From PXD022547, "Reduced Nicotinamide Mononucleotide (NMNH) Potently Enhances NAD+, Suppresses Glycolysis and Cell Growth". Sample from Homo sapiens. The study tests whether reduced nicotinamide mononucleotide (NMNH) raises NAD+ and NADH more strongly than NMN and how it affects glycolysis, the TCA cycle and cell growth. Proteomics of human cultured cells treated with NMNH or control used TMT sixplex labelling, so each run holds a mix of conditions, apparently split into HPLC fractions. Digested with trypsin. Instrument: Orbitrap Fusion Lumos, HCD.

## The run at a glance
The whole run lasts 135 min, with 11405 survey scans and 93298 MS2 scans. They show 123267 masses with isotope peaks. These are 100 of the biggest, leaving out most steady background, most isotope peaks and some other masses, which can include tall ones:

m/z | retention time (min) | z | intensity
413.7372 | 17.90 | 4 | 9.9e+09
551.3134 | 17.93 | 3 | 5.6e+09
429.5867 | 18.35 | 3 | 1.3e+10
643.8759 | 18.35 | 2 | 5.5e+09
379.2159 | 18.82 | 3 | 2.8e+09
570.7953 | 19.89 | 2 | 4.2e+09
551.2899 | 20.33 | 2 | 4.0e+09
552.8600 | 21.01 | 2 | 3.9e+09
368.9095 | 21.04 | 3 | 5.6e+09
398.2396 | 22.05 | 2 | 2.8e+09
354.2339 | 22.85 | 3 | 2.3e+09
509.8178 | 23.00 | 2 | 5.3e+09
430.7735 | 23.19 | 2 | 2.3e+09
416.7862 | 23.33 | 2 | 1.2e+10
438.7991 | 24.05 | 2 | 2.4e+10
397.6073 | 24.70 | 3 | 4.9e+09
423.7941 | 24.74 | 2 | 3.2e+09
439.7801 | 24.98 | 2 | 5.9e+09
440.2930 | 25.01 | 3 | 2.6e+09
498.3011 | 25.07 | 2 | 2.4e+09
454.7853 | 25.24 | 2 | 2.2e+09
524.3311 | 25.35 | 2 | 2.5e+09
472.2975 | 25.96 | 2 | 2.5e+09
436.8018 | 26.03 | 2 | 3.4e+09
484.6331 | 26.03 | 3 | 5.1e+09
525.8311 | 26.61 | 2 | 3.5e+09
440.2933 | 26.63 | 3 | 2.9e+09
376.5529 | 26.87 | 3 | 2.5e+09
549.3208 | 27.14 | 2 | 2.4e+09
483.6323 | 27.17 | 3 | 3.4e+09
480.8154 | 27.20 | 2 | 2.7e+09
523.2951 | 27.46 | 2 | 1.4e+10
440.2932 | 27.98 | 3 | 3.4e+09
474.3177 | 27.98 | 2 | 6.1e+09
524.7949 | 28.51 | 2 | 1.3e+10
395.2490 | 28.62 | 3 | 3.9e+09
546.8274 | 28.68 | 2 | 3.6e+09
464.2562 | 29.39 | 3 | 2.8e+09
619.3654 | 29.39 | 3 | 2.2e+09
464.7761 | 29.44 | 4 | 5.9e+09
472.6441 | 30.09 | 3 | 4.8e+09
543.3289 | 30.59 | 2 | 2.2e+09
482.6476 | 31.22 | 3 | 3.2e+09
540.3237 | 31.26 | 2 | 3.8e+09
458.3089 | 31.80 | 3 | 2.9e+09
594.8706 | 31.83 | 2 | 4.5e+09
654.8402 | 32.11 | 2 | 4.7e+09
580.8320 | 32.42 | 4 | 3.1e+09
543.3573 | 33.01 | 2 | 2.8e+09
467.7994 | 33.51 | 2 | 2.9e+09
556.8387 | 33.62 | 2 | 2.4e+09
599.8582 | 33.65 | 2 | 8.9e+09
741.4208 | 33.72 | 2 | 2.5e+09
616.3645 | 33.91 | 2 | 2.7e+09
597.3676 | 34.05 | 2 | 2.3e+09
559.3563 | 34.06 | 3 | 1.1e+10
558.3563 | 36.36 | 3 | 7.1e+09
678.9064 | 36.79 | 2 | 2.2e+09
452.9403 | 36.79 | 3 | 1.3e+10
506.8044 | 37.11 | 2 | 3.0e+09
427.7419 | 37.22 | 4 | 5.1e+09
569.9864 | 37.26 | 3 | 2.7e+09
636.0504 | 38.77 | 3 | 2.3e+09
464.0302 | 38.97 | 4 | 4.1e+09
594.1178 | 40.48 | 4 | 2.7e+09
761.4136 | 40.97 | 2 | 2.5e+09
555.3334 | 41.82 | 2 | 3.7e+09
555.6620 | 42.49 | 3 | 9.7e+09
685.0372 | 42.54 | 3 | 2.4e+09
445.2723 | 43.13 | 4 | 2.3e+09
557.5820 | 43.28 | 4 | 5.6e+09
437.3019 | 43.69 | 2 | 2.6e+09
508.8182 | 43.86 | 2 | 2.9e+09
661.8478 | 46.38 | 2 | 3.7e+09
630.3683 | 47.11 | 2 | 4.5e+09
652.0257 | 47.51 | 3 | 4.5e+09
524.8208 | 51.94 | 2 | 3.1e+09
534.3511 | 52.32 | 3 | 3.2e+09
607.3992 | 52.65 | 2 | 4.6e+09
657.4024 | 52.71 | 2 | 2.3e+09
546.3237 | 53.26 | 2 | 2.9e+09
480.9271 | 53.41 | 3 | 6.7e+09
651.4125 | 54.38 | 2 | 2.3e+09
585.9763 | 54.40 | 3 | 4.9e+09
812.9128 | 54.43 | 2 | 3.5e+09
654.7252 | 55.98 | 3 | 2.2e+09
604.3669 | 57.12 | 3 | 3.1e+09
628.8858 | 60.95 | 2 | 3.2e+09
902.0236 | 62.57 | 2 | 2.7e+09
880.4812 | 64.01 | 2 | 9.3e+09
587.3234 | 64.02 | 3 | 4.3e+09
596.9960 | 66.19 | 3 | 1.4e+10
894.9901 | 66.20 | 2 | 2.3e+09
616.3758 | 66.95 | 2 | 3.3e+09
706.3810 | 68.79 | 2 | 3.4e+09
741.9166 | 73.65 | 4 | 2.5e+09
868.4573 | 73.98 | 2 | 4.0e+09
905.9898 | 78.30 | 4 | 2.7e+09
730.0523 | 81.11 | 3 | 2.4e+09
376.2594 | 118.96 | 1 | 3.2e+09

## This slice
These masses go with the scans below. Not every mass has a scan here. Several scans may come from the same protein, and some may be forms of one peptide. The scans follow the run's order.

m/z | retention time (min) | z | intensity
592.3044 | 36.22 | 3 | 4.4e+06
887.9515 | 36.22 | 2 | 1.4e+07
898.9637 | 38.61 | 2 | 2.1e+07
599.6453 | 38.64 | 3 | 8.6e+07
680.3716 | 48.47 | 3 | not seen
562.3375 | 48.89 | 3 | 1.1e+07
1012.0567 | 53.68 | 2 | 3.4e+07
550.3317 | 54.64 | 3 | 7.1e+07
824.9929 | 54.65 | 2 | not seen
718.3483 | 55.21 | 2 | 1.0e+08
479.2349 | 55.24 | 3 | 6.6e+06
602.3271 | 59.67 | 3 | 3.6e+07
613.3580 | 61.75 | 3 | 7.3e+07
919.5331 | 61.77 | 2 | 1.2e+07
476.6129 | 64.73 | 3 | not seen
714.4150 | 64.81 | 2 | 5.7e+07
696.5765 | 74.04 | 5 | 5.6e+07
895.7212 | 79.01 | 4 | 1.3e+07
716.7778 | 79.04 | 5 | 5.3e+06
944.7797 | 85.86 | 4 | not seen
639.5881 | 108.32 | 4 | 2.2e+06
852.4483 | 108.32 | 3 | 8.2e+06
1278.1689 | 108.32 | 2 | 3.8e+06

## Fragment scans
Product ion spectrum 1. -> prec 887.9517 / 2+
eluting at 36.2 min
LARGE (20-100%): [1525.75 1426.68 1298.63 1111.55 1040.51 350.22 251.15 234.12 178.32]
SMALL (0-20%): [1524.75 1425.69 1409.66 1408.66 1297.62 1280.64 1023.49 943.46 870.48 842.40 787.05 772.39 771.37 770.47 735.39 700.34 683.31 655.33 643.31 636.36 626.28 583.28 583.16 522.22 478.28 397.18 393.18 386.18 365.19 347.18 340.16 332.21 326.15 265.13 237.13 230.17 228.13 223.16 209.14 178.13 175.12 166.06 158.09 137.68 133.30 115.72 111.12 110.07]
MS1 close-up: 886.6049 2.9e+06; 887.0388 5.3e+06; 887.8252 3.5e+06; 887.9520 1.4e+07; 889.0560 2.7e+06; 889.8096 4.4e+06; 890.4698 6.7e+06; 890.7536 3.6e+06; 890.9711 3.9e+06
Best candidate: LHVQWAPTAAGPGGGAER [confident, 99%]
Assignments: imm H (110.07) | y1-17 (158.09) | y1 (175.12) | HV-28 internal (209.14) | a2 (223.16) | VQ internal (228.13) | HV internal (237.13) | b2 (251.15) | b3-18 (332.21) | b3 (350.22) | HVQ internal (365.19) | QWA internal (386.18) | b4 (478.28) | y7-17 (626.28) | y7 (643.31) | y8-17 (683.31) | y8 (700.34) | b6 (735.39) | y9 (771.37) | y10 (842.40) | y11 (943.46) | y12-17 (1023.49) | y12 (1040.51) | y13 (1111.55) | y14 (1297.62) | y14+i (1298.63) | y15-17 (1408.66) | y15-17+i (1409.66) | y15 (1425.69) | y16 (1524.75)

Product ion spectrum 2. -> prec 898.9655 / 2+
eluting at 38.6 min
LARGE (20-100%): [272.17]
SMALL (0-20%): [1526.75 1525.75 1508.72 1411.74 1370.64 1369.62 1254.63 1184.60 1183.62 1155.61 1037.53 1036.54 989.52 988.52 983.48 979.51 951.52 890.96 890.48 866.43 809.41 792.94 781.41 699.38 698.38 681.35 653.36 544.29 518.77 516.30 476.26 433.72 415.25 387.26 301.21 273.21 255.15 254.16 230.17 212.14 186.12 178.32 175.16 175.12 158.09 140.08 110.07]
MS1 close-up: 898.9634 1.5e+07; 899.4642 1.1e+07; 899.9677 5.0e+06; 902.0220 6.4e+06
Best candidate: (+229.16)-ANEHQGIGFLNDPR [confident, 99%]
Assignments: imm H (110.07) | y1-17 (158.09) | y1 (175.12) | cleaved tag (230.17) | y2-18 (254.16) | y2-17 (255.15) | y2 (272.17) | a1 (273.21) | b1 (301.21) | a2 (387.26) | b2 (415.25) | a3 (516.30) | b8(2+) (518.77) | b3 (544.29) | a4 (653.36) | b4 (681.35) | a5 (781.41) | b5 (809.41) | b6 (866.43) | a7 (951.52) | b7 (979.51) | y9 (988.52) | y9+i (989.52) | b8 (1036.54) | b12-17 (1508.72) | b12 (1525.75)

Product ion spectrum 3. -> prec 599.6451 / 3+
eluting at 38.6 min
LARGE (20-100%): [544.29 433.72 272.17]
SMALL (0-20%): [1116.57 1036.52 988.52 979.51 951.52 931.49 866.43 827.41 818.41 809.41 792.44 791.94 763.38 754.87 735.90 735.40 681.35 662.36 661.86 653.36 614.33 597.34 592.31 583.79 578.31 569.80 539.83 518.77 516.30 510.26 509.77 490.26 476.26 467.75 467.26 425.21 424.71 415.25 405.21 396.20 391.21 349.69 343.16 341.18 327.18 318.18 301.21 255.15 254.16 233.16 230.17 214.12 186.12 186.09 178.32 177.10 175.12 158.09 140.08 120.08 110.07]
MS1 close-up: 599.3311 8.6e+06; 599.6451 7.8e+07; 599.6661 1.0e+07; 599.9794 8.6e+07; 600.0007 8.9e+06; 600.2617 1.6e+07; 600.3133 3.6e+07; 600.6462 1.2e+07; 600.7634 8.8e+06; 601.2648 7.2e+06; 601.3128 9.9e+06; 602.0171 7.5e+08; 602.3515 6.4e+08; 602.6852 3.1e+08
Same neutral mass as scan 2, at another charge and at about the same time. Shared peaks include scan 2's b4, b5, b6, b7, b8(2+), y1, y2 and y9.
Best candidate: (+229.16)-ANEHQGIGFLNDPR [confident, 99%]
Assignments: imm H (110.07) | imm F (120.08) | y1-17 (158.09) | y1 (175.12) | QG internal (186.09) | cleaved tag (230.17) | y2-18 (254.16) | y2-17 (255.15) | y2 (272.17) | b1 (301.21) | IGF internal (318.18) | b4(2+) (341.18) | LND internal (343.16) | b5-18(2+) (396.20) | b5(2+) (405.21) | b2 (415.25) | b6-18(2+) (424.71) | b6-17(2+) (425.21) | b6(2+) (433.72) | b7(2+) (490.26) | b8-18(2+) (509.77) | b8-17(2+) (510.26) | a3 (516.30) | b8(2+) (518.77) | b3 (544.29) | b9-17(2+) (583.79) | b9(2+) (592.31) | y5 (614.33) | a4 (653.36) | b4 (681.35) | b12-17(2+) (754.87) | b12(2+) (763.38) | b5 (809.41) | y7 (818.41) | b6 (866.43) | y8 (931.49) | a7 (951.52) | b7 (979.51) | y9 (988.52) | y10 (1116.57)

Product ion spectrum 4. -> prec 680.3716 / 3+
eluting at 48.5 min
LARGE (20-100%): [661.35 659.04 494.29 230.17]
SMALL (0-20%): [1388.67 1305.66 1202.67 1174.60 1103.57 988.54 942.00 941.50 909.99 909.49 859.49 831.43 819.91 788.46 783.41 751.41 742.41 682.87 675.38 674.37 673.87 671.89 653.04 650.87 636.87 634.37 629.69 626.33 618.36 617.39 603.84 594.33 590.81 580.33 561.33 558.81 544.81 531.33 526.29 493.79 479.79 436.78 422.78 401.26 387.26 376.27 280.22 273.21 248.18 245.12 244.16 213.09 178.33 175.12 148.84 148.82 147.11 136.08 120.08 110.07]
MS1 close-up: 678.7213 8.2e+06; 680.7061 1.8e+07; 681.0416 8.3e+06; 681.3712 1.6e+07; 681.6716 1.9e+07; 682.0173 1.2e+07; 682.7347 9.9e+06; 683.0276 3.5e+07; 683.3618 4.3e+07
Best candidate: (+229.16)-K(+229.16)M(+15.99)MADEALGSGLVSR [likely, 75%]; else (+229.16)-K(+229.16)MM(+15.99)ADEALGSGLVSR [unlikely, 25%]
Assignments (first sequence): y1 (175.12) | cleaved tag (230.17) | y2-17 (245.12) | b5(2+) (526.29) | y5 (531.33) | b6(2+) (590.81) | y6 (618.36) | b7(2+) (626.33) | precursor-64(3+) (659.04) | b8-18(2+) (673.87) | precursor-18(3+) (674.37) | y7 (675.38) | b8(2+) (682.87) | b11(2+) (783.41) | y8 (788.46) | b12-17(2+) (831.43) | y9 (859.49) | y10 (988.54) | y11 (1103.57) | y12 (1174.60) | y13 (1305.66) | y14-64 (1388.67)

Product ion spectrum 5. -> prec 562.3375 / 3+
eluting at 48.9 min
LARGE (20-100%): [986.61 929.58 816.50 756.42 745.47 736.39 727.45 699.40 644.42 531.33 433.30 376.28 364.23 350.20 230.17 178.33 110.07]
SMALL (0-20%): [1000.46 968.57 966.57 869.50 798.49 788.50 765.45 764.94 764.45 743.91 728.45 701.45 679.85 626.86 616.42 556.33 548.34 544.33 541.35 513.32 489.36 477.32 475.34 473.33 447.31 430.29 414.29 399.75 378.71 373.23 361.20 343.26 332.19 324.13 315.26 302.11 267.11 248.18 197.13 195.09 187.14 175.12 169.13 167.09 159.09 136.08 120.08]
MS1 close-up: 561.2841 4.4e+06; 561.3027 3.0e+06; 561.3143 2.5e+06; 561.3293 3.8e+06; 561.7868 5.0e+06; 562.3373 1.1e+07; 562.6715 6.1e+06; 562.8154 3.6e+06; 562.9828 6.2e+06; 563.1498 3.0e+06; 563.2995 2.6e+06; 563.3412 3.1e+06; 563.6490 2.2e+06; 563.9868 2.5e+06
Best candidate: (+229.16)-ISTITALGHEGK(+229.16) [confident, 99%]
Assignments: imm H (110.07) | GH-28 internal (167.09) | GH internal (195.09) | cleaved tag (230.17) | HE internal (267.11) | a1 (315.26) | GHE internal (324.13) | b1 (343.26) | y4(2+) (350.20) | y1 (376.28) | y5(2+) (378.71) | y2 (433.30) | b3-18 (513.32) | b3 (531.33) | y3-18 (544.33) | precursor-18(3+) (556.33) | a4 (616.42) | b10(2+) (626.86) | b4 (644.42) | y4 (699.40) | b5-18 (727.45) | b5 (745.47) | y5 (756.42) | a6 (788.50) | b6-18 (798.49) | b6 (816.50) | y6 (869.50) | b7 (929.58) | b8 (986.61)

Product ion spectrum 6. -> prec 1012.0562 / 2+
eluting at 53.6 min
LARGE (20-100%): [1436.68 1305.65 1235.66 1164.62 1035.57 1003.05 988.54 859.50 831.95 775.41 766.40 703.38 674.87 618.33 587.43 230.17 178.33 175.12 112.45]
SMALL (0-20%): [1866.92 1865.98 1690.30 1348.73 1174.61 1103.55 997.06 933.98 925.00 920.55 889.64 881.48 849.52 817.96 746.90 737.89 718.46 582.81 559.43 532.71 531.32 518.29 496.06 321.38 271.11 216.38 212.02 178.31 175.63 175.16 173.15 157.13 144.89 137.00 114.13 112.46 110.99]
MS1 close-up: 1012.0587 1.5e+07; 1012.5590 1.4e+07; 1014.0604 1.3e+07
Best candidate: (+229.16)-K(+229.16)MMADEALGSGLVSR [confident, 99%]
Assignments: y1 (175.12) | cleaved tag (230.17) | y5 (531.32) | a1 (559.43) | b1 (587.43) | b7(2+) (618.33) | b8(2+) (674.87) | b9(2+) (703.38) | b2 (718.46) | b10-18(2+) (737.89) | b10(2+) (746.90) | b11-18(2+) (766.40) | b11(2+) (775.41) | b12(2+) (831.95) | b3 (849.52) | y9 (859.50) | b13(2+) (881.48) | b4 (920.55) | b14(2+) (925.00) | y10 (988.54) | precursor-18(2+) (1003.05) | b5 (1035.57) | y11 (1103.55) | b6 (1164.62) | y12 (1174.61) | b7 (1235.66) | y13 (1305.65) | b8 (1348.73) | y14 (1436.68)

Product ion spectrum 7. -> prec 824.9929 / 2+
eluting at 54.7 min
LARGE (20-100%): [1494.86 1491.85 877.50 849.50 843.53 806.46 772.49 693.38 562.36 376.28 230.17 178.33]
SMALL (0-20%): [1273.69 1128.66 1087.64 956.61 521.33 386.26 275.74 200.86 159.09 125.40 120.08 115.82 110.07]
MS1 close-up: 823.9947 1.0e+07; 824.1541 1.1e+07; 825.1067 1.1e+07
Best candidate: YK(+229.16)GDLAPLWK(+229.16) [confident, 99%]
Assignments: imm W (159.09) | cleaved tag (230.17) | y1 (376.28) | b2 (521.33) | y2 (562.36) | b4 (693.38) | y4 (772.49) | b5 (806.46) | y5 (843.53) | a6 (849.50) | b6 (877.50) | y6 (956.61) | b8 (1087.64) | y8 (1128.66)

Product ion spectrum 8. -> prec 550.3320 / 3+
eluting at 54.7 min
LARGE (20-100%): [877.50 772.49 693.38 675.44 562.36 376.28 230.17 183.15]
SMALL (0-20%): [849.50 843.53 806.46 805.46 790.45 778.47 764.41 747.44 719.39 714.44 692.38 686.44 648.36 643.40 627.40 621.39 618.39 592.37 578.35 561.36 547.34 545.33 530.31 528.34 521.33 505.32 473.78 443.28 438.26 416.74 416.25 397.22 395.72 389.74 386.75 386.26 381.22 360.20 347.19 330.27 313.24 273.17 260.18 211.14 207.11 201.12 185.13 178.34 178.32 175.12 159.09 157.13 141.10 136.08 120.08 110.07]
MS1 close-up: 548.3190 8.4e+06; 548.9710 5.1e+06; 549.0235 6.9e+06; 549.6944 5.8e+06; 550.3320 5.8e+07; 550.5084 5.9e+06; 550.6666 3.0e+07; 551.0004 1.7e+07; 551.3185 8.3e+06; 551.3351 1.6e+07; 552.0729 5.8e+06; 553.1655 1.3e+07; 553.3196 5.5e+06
Same neutral mass as scan 7, in a different charge state and at about the same time. Recurring here: that scan's b2, b4, b5, b6, y1, y2, y4 and y5.
Best candidate: YK(+229.16)GDLAPLWK(+229.16) [confident, 99%]
Assignments: imm Y (136.08) | LA-28 internal (157.13) | imm W (159.09) | PL-28 internal (183.15) | LA internal (185.13) | PL internal (211.14) | cleaved tag (230.17) | y2-17(2+) (273.17) | b4(2+) (347.19) | y1 (376.28) | y4(2+) (386.75) | PLW internal (397.22) | b2 (521.33) | K(+229.16)GD internal (530.31) | y2-17 (545.33) | y2 (562.36) | b3 (578.35) | K(+229.16)GDL internal (643.40) | y3 (675.44) | b4 (693.38) | y4 (772.49) | a5 (778.47) | b5 (806.46) | y5 (843.53) | a6 (849.50) | b6 (877.50)

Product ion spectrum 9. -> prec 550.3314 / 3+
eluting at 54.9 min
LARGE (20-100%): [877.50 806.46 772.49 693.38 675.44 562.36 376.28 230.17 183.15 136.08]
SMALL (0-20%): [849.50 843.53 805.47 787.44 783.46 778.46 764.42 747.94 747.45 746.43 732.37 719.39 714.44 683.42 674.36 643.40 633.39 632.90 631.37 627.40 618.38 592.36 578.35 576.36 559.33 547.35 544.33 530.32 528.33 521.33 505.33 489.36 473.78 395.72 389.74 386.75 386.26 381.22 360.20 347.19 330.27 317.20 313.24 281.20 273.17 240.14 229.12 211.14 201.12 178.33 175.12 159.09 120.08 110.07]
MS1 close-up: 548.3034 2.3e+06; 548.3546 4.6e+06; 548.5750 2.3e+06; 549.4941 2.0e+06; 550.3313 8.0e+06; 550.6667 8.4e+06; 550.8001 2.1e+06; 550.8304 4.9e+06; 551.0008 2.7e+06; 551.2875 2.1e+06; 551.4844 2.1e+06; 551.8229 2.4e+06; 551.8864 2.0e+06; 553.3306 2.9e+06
The same neutral mass as scan 7, in a different charge state and at about the same time. Recurring here: scan 7's b2, b4, b5, b6, y1, y2, y4 and y5.
Best candidate: YK(+229.16)GDLAPLWK(+229.16) [confident, 99%]
Assignments: imm Y (136.08) | imm W (159.09) | PL-28 internal (183.15) | DL-28 internal (201.12) | PL internal (211.14) | DL internal (229.12) | cleaved tag (230.17) | y2-17(2+) (273.17) | b4(2+) (347.19) | y1 (376.28) | y4(2+) (386.75) | b2 (521.33) | K(+229.16)GD internal (530.32) | b8(2+) (544.33) | y2 (562.36) | b3 (578.35) | K(+229.16)GDL internal (643.40) | y3 (675.44) | b4 (693.38) | y4 (772.49) | a5 (778.46) | b5 (806.46) | y5 (843.53) | a6 (849.50) | b6 (877.50)

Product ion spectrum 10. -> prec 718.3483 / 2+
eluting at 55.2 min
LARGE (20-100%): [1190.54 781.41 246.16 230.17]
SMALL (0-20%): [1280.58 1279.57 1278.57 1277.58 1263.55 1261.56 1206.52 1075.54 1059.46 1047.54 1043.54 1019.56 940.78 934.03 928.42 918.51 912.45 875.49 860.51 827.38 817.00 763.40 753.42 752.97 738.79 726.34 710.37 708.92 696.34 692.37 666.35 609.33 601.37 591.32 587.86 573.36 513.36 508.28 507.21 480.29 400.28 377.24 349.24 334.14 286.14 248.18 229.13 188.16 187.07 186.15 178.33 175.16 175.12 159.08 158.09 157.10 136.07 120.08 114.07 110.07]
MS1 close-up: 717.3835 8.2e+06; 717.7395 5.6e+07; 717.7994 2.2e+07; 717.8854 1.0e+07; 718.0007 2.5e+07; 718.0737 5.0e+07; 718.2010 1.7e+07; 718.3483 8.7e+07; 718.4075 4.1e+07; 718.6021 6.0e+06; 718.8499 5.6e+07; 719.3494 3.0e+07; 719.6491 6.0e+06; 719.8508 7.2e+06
Best candidate: (+229.16)-FMTTAMYDAR [confident, 99%]
Assignments: imm F (120.08) | imm Y (136.07) | y1-17 (158.09) | DA-28 internal (159.08) | y1 (175.12) | DA internal (187.07) | y2-17 (229.13) | cleaved tag (230.17) | y2 (246.16) | a1 (349.24) | b1 (377.24) | y4-17 (507.21) | b2 (508.28) | b3-18 (591.32) | b3 (609.33) | b4-18 (692.37) | b4 (710.37) | a5 (753.42) | b5-18 (763.40) | b5 (781.41) | y7 (827.38) | b6 (912.45) | y8 (928.42) | y9 (1059.46) | b8 (1190.54)

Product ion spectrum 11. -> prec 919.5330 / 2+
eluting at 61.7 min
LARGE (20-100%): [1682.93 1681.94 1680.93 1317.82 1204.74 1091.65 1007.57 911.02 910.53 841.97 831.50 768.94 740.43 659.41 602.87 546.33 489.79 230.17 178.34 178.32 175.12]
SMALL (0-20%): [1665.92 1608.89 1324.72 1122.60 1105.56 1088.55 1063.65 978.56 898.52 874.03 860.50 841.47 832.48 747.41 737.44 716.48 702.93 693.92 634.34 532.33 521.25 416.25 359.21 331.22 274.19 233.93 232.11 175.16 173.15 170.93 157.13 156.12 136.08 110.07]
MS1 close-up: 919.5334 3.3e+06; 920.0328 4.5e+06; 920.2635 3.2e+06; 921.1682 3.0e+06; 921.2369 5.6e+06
Best candidate: (+229.16)-EK(+229.16)DFIILSC(+57.02)VR [confident, 99%]
Assignments: y1 (175.12) | cleaved tag (230.17) | y2 (274.19) | a1 (331.22) | b1 (359.21) | y4 (521.25) | b5(2+) (546.33) | b6(2+) (602.87) | y5 (634.34) | b7(2+) (659.41) | b8-18(2+) (693.92) | b8(2+) (702.93) | b2 (716.48) | y10(2+) (740.43) | y6 (747.41) | b3 (831.50) | b10(2+) (832.48) | y7 (860.50) | precursor-18(2+) (910.53) | precursor-17(2+) (911.02) | b4 (978.56) | y8 (1007.57) | b5 (1091.65) | y9-17 (1105.56) | y9 (1122.60) | b6 (1204.74) | b7 (1317.82)

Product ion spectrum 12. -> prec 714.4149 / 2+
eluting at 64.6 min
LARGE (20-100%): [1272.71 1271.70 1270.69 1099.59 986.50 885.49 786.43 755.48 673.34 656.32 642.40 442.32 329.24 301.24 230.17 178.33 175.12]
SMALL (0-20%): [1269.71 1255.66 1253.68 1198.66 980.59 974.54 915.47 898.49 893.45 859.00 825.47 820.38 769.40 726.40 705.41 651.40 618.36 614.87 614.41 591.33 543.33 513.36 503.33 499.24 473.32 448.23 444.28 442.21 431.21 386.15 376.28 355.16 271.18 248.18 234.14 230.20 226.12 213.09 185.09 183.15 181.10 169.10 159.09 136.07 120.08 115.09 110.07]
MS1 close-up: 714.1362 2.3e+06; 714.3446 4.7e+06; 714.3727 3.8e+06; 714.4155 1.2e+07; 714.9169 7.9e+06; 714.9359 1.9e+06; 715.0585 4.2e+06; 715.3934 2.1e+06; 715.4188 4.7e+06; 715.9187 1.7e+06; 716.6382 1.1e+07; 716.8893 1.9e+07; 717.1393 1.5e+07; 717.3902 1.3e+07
Best candidate: (+229.16)-VLAELPQC(+57.02)LR [confident, 99%]
Assignments: y1 (175.12) | PQ internal (226.12) | cleaved tag (230.17) | y2-17 (271.18) | a1 (301.24) | b1 (329.24) | y3-17 (431.21) | b2 (442.32) | y3 (448.23) | b3 (513.36) | a4 (614.41) | b4 (642.40) | y5-17 (656.32) | y5 (673.34) | precursor-18(2+) (705.41) | b5 (755.48) | y6-17 (769.40) | y6 (786.43) | y7 (915.47) | b7 (980.59) | y8 (986.50) | y9 (1099.59)

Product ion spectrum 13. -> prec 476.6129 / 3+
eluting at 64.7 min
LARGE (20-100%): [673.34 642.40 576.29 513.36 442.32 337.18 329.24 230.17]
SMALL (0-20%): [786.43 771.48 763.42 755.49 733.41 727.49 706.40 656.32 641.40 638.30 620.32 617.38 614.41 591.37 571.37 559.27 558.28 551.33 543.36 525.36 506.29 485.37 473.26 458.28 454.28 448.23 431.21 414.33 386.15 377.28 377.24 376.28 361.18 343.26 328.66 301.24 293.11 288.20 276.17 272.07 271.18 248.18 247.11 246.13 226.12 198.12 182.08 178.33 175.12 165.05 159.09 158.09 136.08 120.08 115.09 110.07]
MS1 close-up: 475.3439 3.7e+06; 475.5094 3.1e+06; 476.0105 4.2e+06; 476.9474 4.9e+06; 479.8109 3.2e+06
The same neutral mass as scan 12, in a different charge state and at about the same time. Shared peaks include scan 12's b2, b3, b4, b5, y1, y3, y5 and y6.
Best candidate: (+229.16)-VLAELPQC(+57.02)LR [confident, 99%]
Assignments: y1-17 (158.09) | y1 (175.12) | PQ-28 internal (198.12) | PQ internal (226.12) | cleaved tag (230.17) | y2-17 (271.18) | y2 (288.20) | a1 (301.24) | y5-17(2+) (328.66) | b1 (329.24) | y5(2+) (337.18) | PQC(+57.02) internal (386.15) | a2 (414.33) | y3-17 (431.21) | b2 (442.32) | y3 (448.23) | a3 (485.37) | b3 (513.36) | y4-18 (558.28) | y4-17 (559.27) | y4 (576.29) | a4 (614.41) | b4 (642.40) | y5-17 (656.32) | y5 (673.34) | a5 (727.49) | b5 (755.49) | y6 (786.43)

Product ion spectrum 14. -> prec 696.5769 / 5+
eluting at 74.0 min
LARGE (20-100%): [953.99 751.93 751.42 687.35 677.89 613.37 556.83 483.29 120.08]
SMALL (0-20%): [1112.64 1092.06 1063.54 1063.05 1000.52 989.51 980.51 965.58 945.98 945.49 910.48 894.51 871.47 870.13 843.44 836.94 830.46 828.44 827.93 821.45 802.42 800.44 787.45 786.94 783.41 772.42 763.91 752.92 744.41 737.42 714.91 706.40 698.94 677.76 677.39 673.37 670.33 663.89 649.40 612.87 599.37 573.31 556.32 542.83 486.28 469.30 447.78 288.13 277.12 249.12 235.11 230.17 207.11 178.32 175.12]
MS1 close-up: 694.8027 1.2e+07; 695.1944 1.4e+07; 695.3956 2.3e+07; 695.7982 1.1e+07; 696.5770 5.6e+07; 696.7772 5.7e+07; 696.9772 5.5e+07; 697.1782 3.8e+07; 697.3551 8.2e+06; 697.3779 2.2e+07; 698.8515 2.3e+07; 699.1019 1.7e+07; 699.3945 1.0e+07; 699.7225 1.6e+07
Best candidate: no peptide assigned

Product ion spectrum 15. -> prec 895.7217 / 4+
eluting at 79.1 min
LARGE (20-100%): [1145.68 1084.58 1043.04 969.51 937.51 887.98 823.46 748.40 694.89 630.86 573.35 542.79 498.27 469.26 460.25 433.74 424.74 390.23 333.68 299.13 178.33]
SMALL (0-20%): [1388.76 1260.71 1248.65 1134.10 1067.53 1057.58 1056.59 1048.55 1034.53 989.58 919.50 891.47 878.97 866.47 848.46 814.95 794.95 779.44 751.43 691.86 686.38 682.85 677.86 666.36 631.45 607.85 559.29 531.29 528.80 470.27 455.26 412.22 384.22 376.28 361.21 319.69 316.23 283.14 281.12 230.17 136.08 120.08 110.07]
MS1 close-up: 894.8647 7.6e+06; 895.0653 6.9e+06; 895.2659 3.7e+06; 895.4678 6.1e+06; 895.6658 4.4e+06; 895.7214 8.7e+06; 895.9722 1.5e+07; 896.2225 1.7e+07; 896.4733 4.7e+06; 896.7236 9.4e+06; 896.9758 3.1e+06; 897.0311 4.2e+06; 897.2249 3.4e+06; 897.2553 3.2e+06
Best candidate: (+229.16)-MHPALSAFPSNIFYEGSLQN(+0.98)GVTAADRVK(+229.16) [confident, 99%]
Assignments: imm H (110.07) | imm F (120.08) | imm Y (136.08) | cleaved tag (230.17) | PSN-18 internal (281.12) | PSN internal (299.13) | y3(2+) (316.23) | b4(2+) (333.68) | b1 (361.21) | y1 (376.28) | b5(2+) (390.23) | PSNI internal (412.22) | b6-18(2+) (424.74) | b6(2+) (433.74) | b7-18(2+) (460.25) | b7(2+) (469.26) | a2 (470.27) | b2 (498.27) | b8(2+) (542.79) | PSNIF internal (559.29) | y9(2+) (573.35) | y10(2+) (630.86) | y3 (631.45) | b4 (666.36) | b11-18(2+) (682.85) | y11-17(2+) (686.38) | b11(2+) (691.86) | y11(2+) (694.89) | b12(2+) (748.40) | y12(2+) (751.43) | b5 (779.44) | y13(2+) (794.95) | y14-17(2+) (814.95) | y14(2+) (823.46) | b6-18 (848.46) | b6 (866.47) | y15-18(2+) (878.97) | y15(2+) (887.98) | precursor-17(4+) (891.47) | b7-18 (919.50) | b7 (937.51) | y16(2+) (969.51) | y17-17(2+) (1034.53) | y17(2+) (1043.04) | a8 (1056.59) | b8 (1084.58) | y9 (1145.68) | y21(2+) (1248.65) | y10 (1260.71) | y11 (1388.76)

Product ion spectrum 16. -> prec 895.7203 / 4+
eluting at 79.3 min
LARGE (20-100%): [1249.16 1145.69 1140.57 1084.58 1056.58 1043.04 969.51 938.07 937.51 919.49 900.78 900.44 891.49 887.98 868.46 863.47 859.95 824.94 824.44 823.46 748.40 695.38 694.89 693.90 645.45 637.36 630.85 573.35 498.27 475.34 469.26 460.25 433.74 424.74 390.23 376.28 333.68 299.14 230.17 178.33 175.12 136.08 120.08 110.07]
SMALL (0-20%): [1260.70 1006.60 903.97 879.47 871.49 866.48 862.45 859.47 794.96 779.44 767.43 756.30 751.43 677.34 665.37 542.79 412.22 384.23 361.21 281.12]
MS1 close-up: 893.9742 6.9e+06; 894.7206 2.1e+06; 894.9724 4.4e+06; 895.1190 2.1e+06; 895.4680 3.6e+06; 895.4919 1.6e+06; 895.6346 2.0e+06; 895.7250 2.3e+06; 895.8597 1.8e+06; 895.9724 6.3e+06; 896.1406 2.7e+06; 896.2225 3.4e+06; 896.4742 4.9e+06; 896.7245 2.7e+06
The same precursor as scan 15 and at about the same time. Shared peaks include scan 15's y10(2+), y11(2+), y12(2+), y13(2+), y14(2+), y15(2+), y16(2+) and y17(2+).
Best candidate: (+229.16)-MHPALSAFPSNIFYEGSLQN(+0.98)GVTAADRVK(+229.16) [confident, 99%]
Assignments: imm H (110.07) | imm F (120.08) | imm Y (136.08) | cleaved tag (230.17) | PSN-18 internal (281.12) | PSN internal (299.14) | b4(2+) (333.68) | b1 (361.21) | y1 (376.28) | b5(2+) (390.23) | PSNI internal (412.22) | b6-18(2+) (424.74) | b6(2+) (433.74) | b7-18(2+) (460.25) | b7(2+) (469.26) | y2 (475.34) | b2 (498.27) | b8(2+) (542.79) | y9(2+) (573.35) | y10(2+) (630.85) | y11(2+) (694.89) | b12(2+) (748.40) | y12(2+) (751.43) | b5 (779.44) | y13(2+) (794.96) | y14(2+) (823.46) | b6 (866.48) | y15-17(2+) (879.47) | y15(2+) (887.98) | b7-18 (919.49) | b7 (937.51) | y16(2+) (969.51) | y17(2+) (1043.04) | a8 (1056.58) | b8 (1084.58) | y9 (1145.69) | y10 (1260.70)

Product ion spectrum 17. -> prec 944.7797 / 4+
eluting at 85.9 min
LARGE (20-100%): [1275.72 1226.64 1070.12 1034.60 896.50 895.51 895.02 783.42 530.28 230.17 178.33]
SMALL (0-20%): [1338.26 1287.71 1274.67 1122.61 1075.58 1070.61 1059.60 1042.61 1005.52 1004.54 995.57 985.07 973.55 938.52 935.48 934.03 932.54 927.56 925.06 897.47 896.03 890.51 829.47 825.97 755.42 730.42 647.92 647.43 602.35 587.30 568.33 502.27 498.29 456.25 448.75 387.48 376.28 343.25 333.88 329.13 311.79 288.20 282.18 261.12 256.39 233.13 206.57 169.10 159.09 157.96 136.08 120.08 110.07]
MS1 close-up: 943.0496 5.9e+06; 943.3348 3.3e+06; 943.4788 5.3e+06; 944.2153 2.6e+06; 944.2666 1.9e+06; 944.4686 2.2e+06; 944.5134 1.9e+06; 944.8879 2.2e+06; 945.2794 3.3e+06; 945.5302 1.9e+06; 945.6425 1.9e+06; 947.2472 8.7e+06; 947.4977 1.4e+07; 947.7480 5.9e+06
Best candidate: (+229.16)-QGN(+0.98)GPVLVC(+57.02)APSNIAVDQLTEK(+229.16)IHQTGLK(+229.16) [probable, 85%]; else (+229.16)-Q(+0.98)GNGPVLVC(+57.02)APSNIAVDQLTEK(+229.16)IHQTGLK(+229.16) [unlikely, 5%]
Assignments (first sequence): imm H (110.07) | cleaved tag (230.17) | y1 (376.28) | b3 (530.28) | b4 (587.30) | y4 (647.43) | a6 (755.42) | b6 (783.42) | y6-17 (895.51) | b7 (896.50) | y12(2+) (927.56) | y13(2+) (985.07) | b8 (995.57) | y14(2+) (1034.60) | y15(2+) (1070.12) | b10 (1226.64) | y19(2+) (1275.72)

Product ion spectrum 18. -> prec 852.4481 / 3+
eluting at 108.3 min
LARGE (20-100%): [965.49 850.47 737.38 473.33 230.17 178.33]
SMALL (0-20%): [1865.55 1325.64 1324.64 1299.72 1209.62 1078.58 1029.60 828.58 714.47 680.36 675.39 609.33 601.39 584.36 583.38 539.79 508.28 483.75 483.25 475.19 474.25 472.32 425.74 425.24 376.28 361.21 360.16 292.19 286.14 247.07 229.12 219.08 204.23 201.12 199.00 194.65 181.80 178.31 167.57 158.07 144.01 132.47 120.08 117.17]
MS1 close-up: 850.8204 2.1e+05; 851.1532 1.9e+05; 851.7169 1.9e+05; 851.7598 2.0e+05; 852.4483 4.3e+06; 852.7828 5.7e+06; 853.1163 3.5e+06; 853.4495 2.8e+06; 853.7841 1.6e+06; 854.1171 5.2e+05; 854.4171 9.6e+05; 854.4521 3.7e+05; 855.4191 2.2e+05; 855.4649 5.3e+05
Best candidate: (+229.16)-MFTAGIDLMDMASDILQPK(+229.16) [confident, 99%]
Assignments: imm F (120.08) | ID-28 internal (201.12) | MD-28 internal (219.08) | ID internal (229.12) | cleaved tag (230.17) | MD internal (247.07) | GID internal (286.14) | DLM internal (360.16) | b1 (361.21) | y1 (376.28) | y2 (473.33) | DLMD internal (475.19) | b2 (508.28) | y3-17 (584.36) | y3 (601.39) | b3 (609.33) | b4 (680.36) | y4 (714.47) | b5 (737.38) | b6 (850.47) | b7 (965.49) | b8 (1078.58) | b9 (1209.62) | b10 (1324.64) | b10+i (1325.64)

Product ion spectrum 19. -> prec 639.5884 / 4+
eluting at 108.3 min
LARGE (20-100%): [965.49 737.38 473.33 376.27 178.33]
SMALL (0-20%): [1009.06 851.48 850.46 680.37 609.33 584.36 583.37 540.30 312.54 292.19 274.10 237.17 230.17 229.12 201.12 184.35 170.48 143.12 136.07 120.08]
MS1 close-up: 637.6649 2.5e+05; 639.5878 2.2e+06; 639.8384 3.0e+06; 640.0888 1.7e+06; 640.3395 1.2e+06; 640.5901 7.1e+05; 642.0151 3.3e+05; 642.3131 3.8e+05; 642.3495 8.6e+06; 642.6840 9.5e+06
Same neutral mass as scan 18, at another charge and at about the same time. The peaks in common include scan 18's b3, b4, b5, b6, b7, y1 and y2.
Best candidate: (+229.16)-MFTAGIDLMDMASDILQPK(+229.16) [probable, 90%]
Assignments: imm F (120.08) | ID-28 internal (201.12) | ID internal (229.12) | cleaved tag (230.17) | y2(2+) (237.17) | ASD internal (274.10) | y1 (376.27) | y2 (473.33) | y3-17 (584.36) | b3 (609.33) | b4 (680.37) | b5 (737.38) | b6 (850.46) | b7 (965.49)

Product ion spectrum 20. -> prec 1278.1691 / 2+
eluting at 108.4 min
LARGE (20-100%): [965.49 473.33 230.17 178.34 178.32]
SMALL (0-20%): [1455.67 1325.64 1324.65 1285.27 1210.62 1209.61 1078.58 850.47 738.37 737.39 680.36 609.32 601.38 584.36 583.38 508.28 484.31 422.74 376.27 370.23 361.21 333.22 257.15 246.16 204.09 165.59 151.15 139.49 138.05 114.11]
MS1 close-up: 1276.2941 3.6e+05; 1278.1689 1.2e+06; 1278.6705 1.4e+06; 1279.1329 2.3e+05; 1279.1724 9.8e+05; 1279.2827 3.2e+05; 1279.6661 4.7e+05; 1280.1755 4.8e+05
Same neutral mass as scan 19, in a different charge state and at about the same time. Shared peaks include scan 19's b3, b4, b5, b6, b7, y1 and y2.
Best candidate: (+229.16)-MFTAGIDLMDMASDILQPK(+229.16) [confident, 99%]
Assignments: cleaved tag (230.17) | a1 (333.22) | b1 (361.21) | y1 (376.27) | y2 (473.33) | b2 (508.28) | y3-17 (584.36) | y3 (601.38) | b3 (609.32) | b4 (680.36) | b5 (737.39) | b6 (850.47) | b7 (965.49) | b8 (1078.58) | b9 (1209.61) | b9+i (1210.62) | b10 (1324.65) | b11 (1455.67)

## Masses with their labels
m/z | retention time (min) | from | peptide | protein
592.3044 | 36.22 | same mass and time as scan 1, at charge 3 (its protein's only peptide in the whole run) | LHVQWAPTAAGPGGGAER | TYSND1 (rests on one peptide)
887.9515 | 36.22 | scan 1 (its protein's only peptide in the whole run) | LHVQWAPTAAGPGGGAER | TYSND1 (rests on one peptide)
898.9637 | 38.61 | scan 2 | (+229.16)-ANEHQGIGFLNDPR | UPF1
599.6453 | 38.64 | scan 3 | (+229.16)-ANEHQGIGFLNDPR | UPF1
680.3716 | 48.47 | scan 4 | (+229.16)-K(+229.16)M(+15.99)MADEALGSGLVSR (site uncertain) | ECH1
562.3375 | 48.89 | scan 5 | (+229.16)-ISTITALGHEGK(+229.16) | RSF1
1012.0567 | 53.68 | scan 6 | (+229.16)-K(+229.16)MMADEALGSGLVSR | ECH1
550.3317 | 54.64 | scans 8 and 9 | YK(+229.16)GDLAPLWK(+229.16) | UPF1
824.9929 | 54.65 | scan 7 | YK(+229.16)GDLAPLWK(+229.16) | UPF1
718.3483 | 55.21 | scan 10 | (+229.16)-FMTTAMYDAR | UPF1
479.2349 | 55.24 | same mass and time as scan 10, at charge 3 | (+229.16)-FMTTAMYDAR | UPF1
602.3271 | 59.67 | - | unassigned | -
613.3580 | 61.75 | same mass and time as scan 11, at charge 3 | (+229.16)-EK(+229.16)DFIILSC(+57.02)VR | UPF1
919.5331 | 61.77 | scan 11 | (+229.16)-EK(+229.16)DFIILSC(+57.02)VR | UPF1
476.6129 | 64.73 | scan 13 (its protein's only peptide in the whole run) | (+229.16)-VLAELPQC(+57.02)LR | RAB34 (rests on one peptide)
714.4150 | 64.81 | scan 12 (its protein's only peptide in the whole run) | (+229.16)-VLAELPQC(+57.02)LR | RAB34 (rests on one peptide)
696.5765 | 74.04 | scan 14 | unassigned | -
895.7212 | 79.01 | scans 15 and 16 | (+229.16)-MHPALSAFPSNIFYEGSLQN(+0.98)GVTAADRVK(+229.16) | UPF1
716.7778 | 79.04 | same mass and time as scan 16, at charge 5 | (+229.16)-MHPALSAFPSNIFYEGSLQN(+0.98)GVTAADRVK(+229.16) | UPF1
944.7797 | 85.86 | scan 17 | (+229.16)-QGN(+0.98)GPVLVC(+57.02)APSNIAVDQLTEK(+229.16)IHQTGLK(+229.16) (site uncertain) | UPF1
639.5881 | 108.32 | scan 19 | (+229.16)-MFTAGIDLMDMASDILQPK(+229.16) | ECH1
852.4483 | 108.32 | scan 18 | (+229.16)-MFTAGIDLMDMASDILQPK(+229.16) | ECH1
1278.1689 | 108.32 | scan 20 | (+229.16)-MFTAGIDLMDMASDILQPK(+229.16) | ECH1

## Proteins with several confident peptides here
- Scans 2, 3, 7, 8, 9, 10, 11, 15, 16 and 17: 6 peptides of Regulator of nonsense transcripts 1 (UPF1, Q92900). These scans cover residues 377-386, 523-551, 715-743, 844-868 and 940-949 of its 1129 residues.
- Scans 4, 6, 18, 19 and 20: 2 peptides of Delta(3,5)-Delta(2,4)-dienoyl-CoA isomerase, mitochondrial (ECH1, Q13011). These scans cover residues 113-131 and 231-245 of its 328 residues.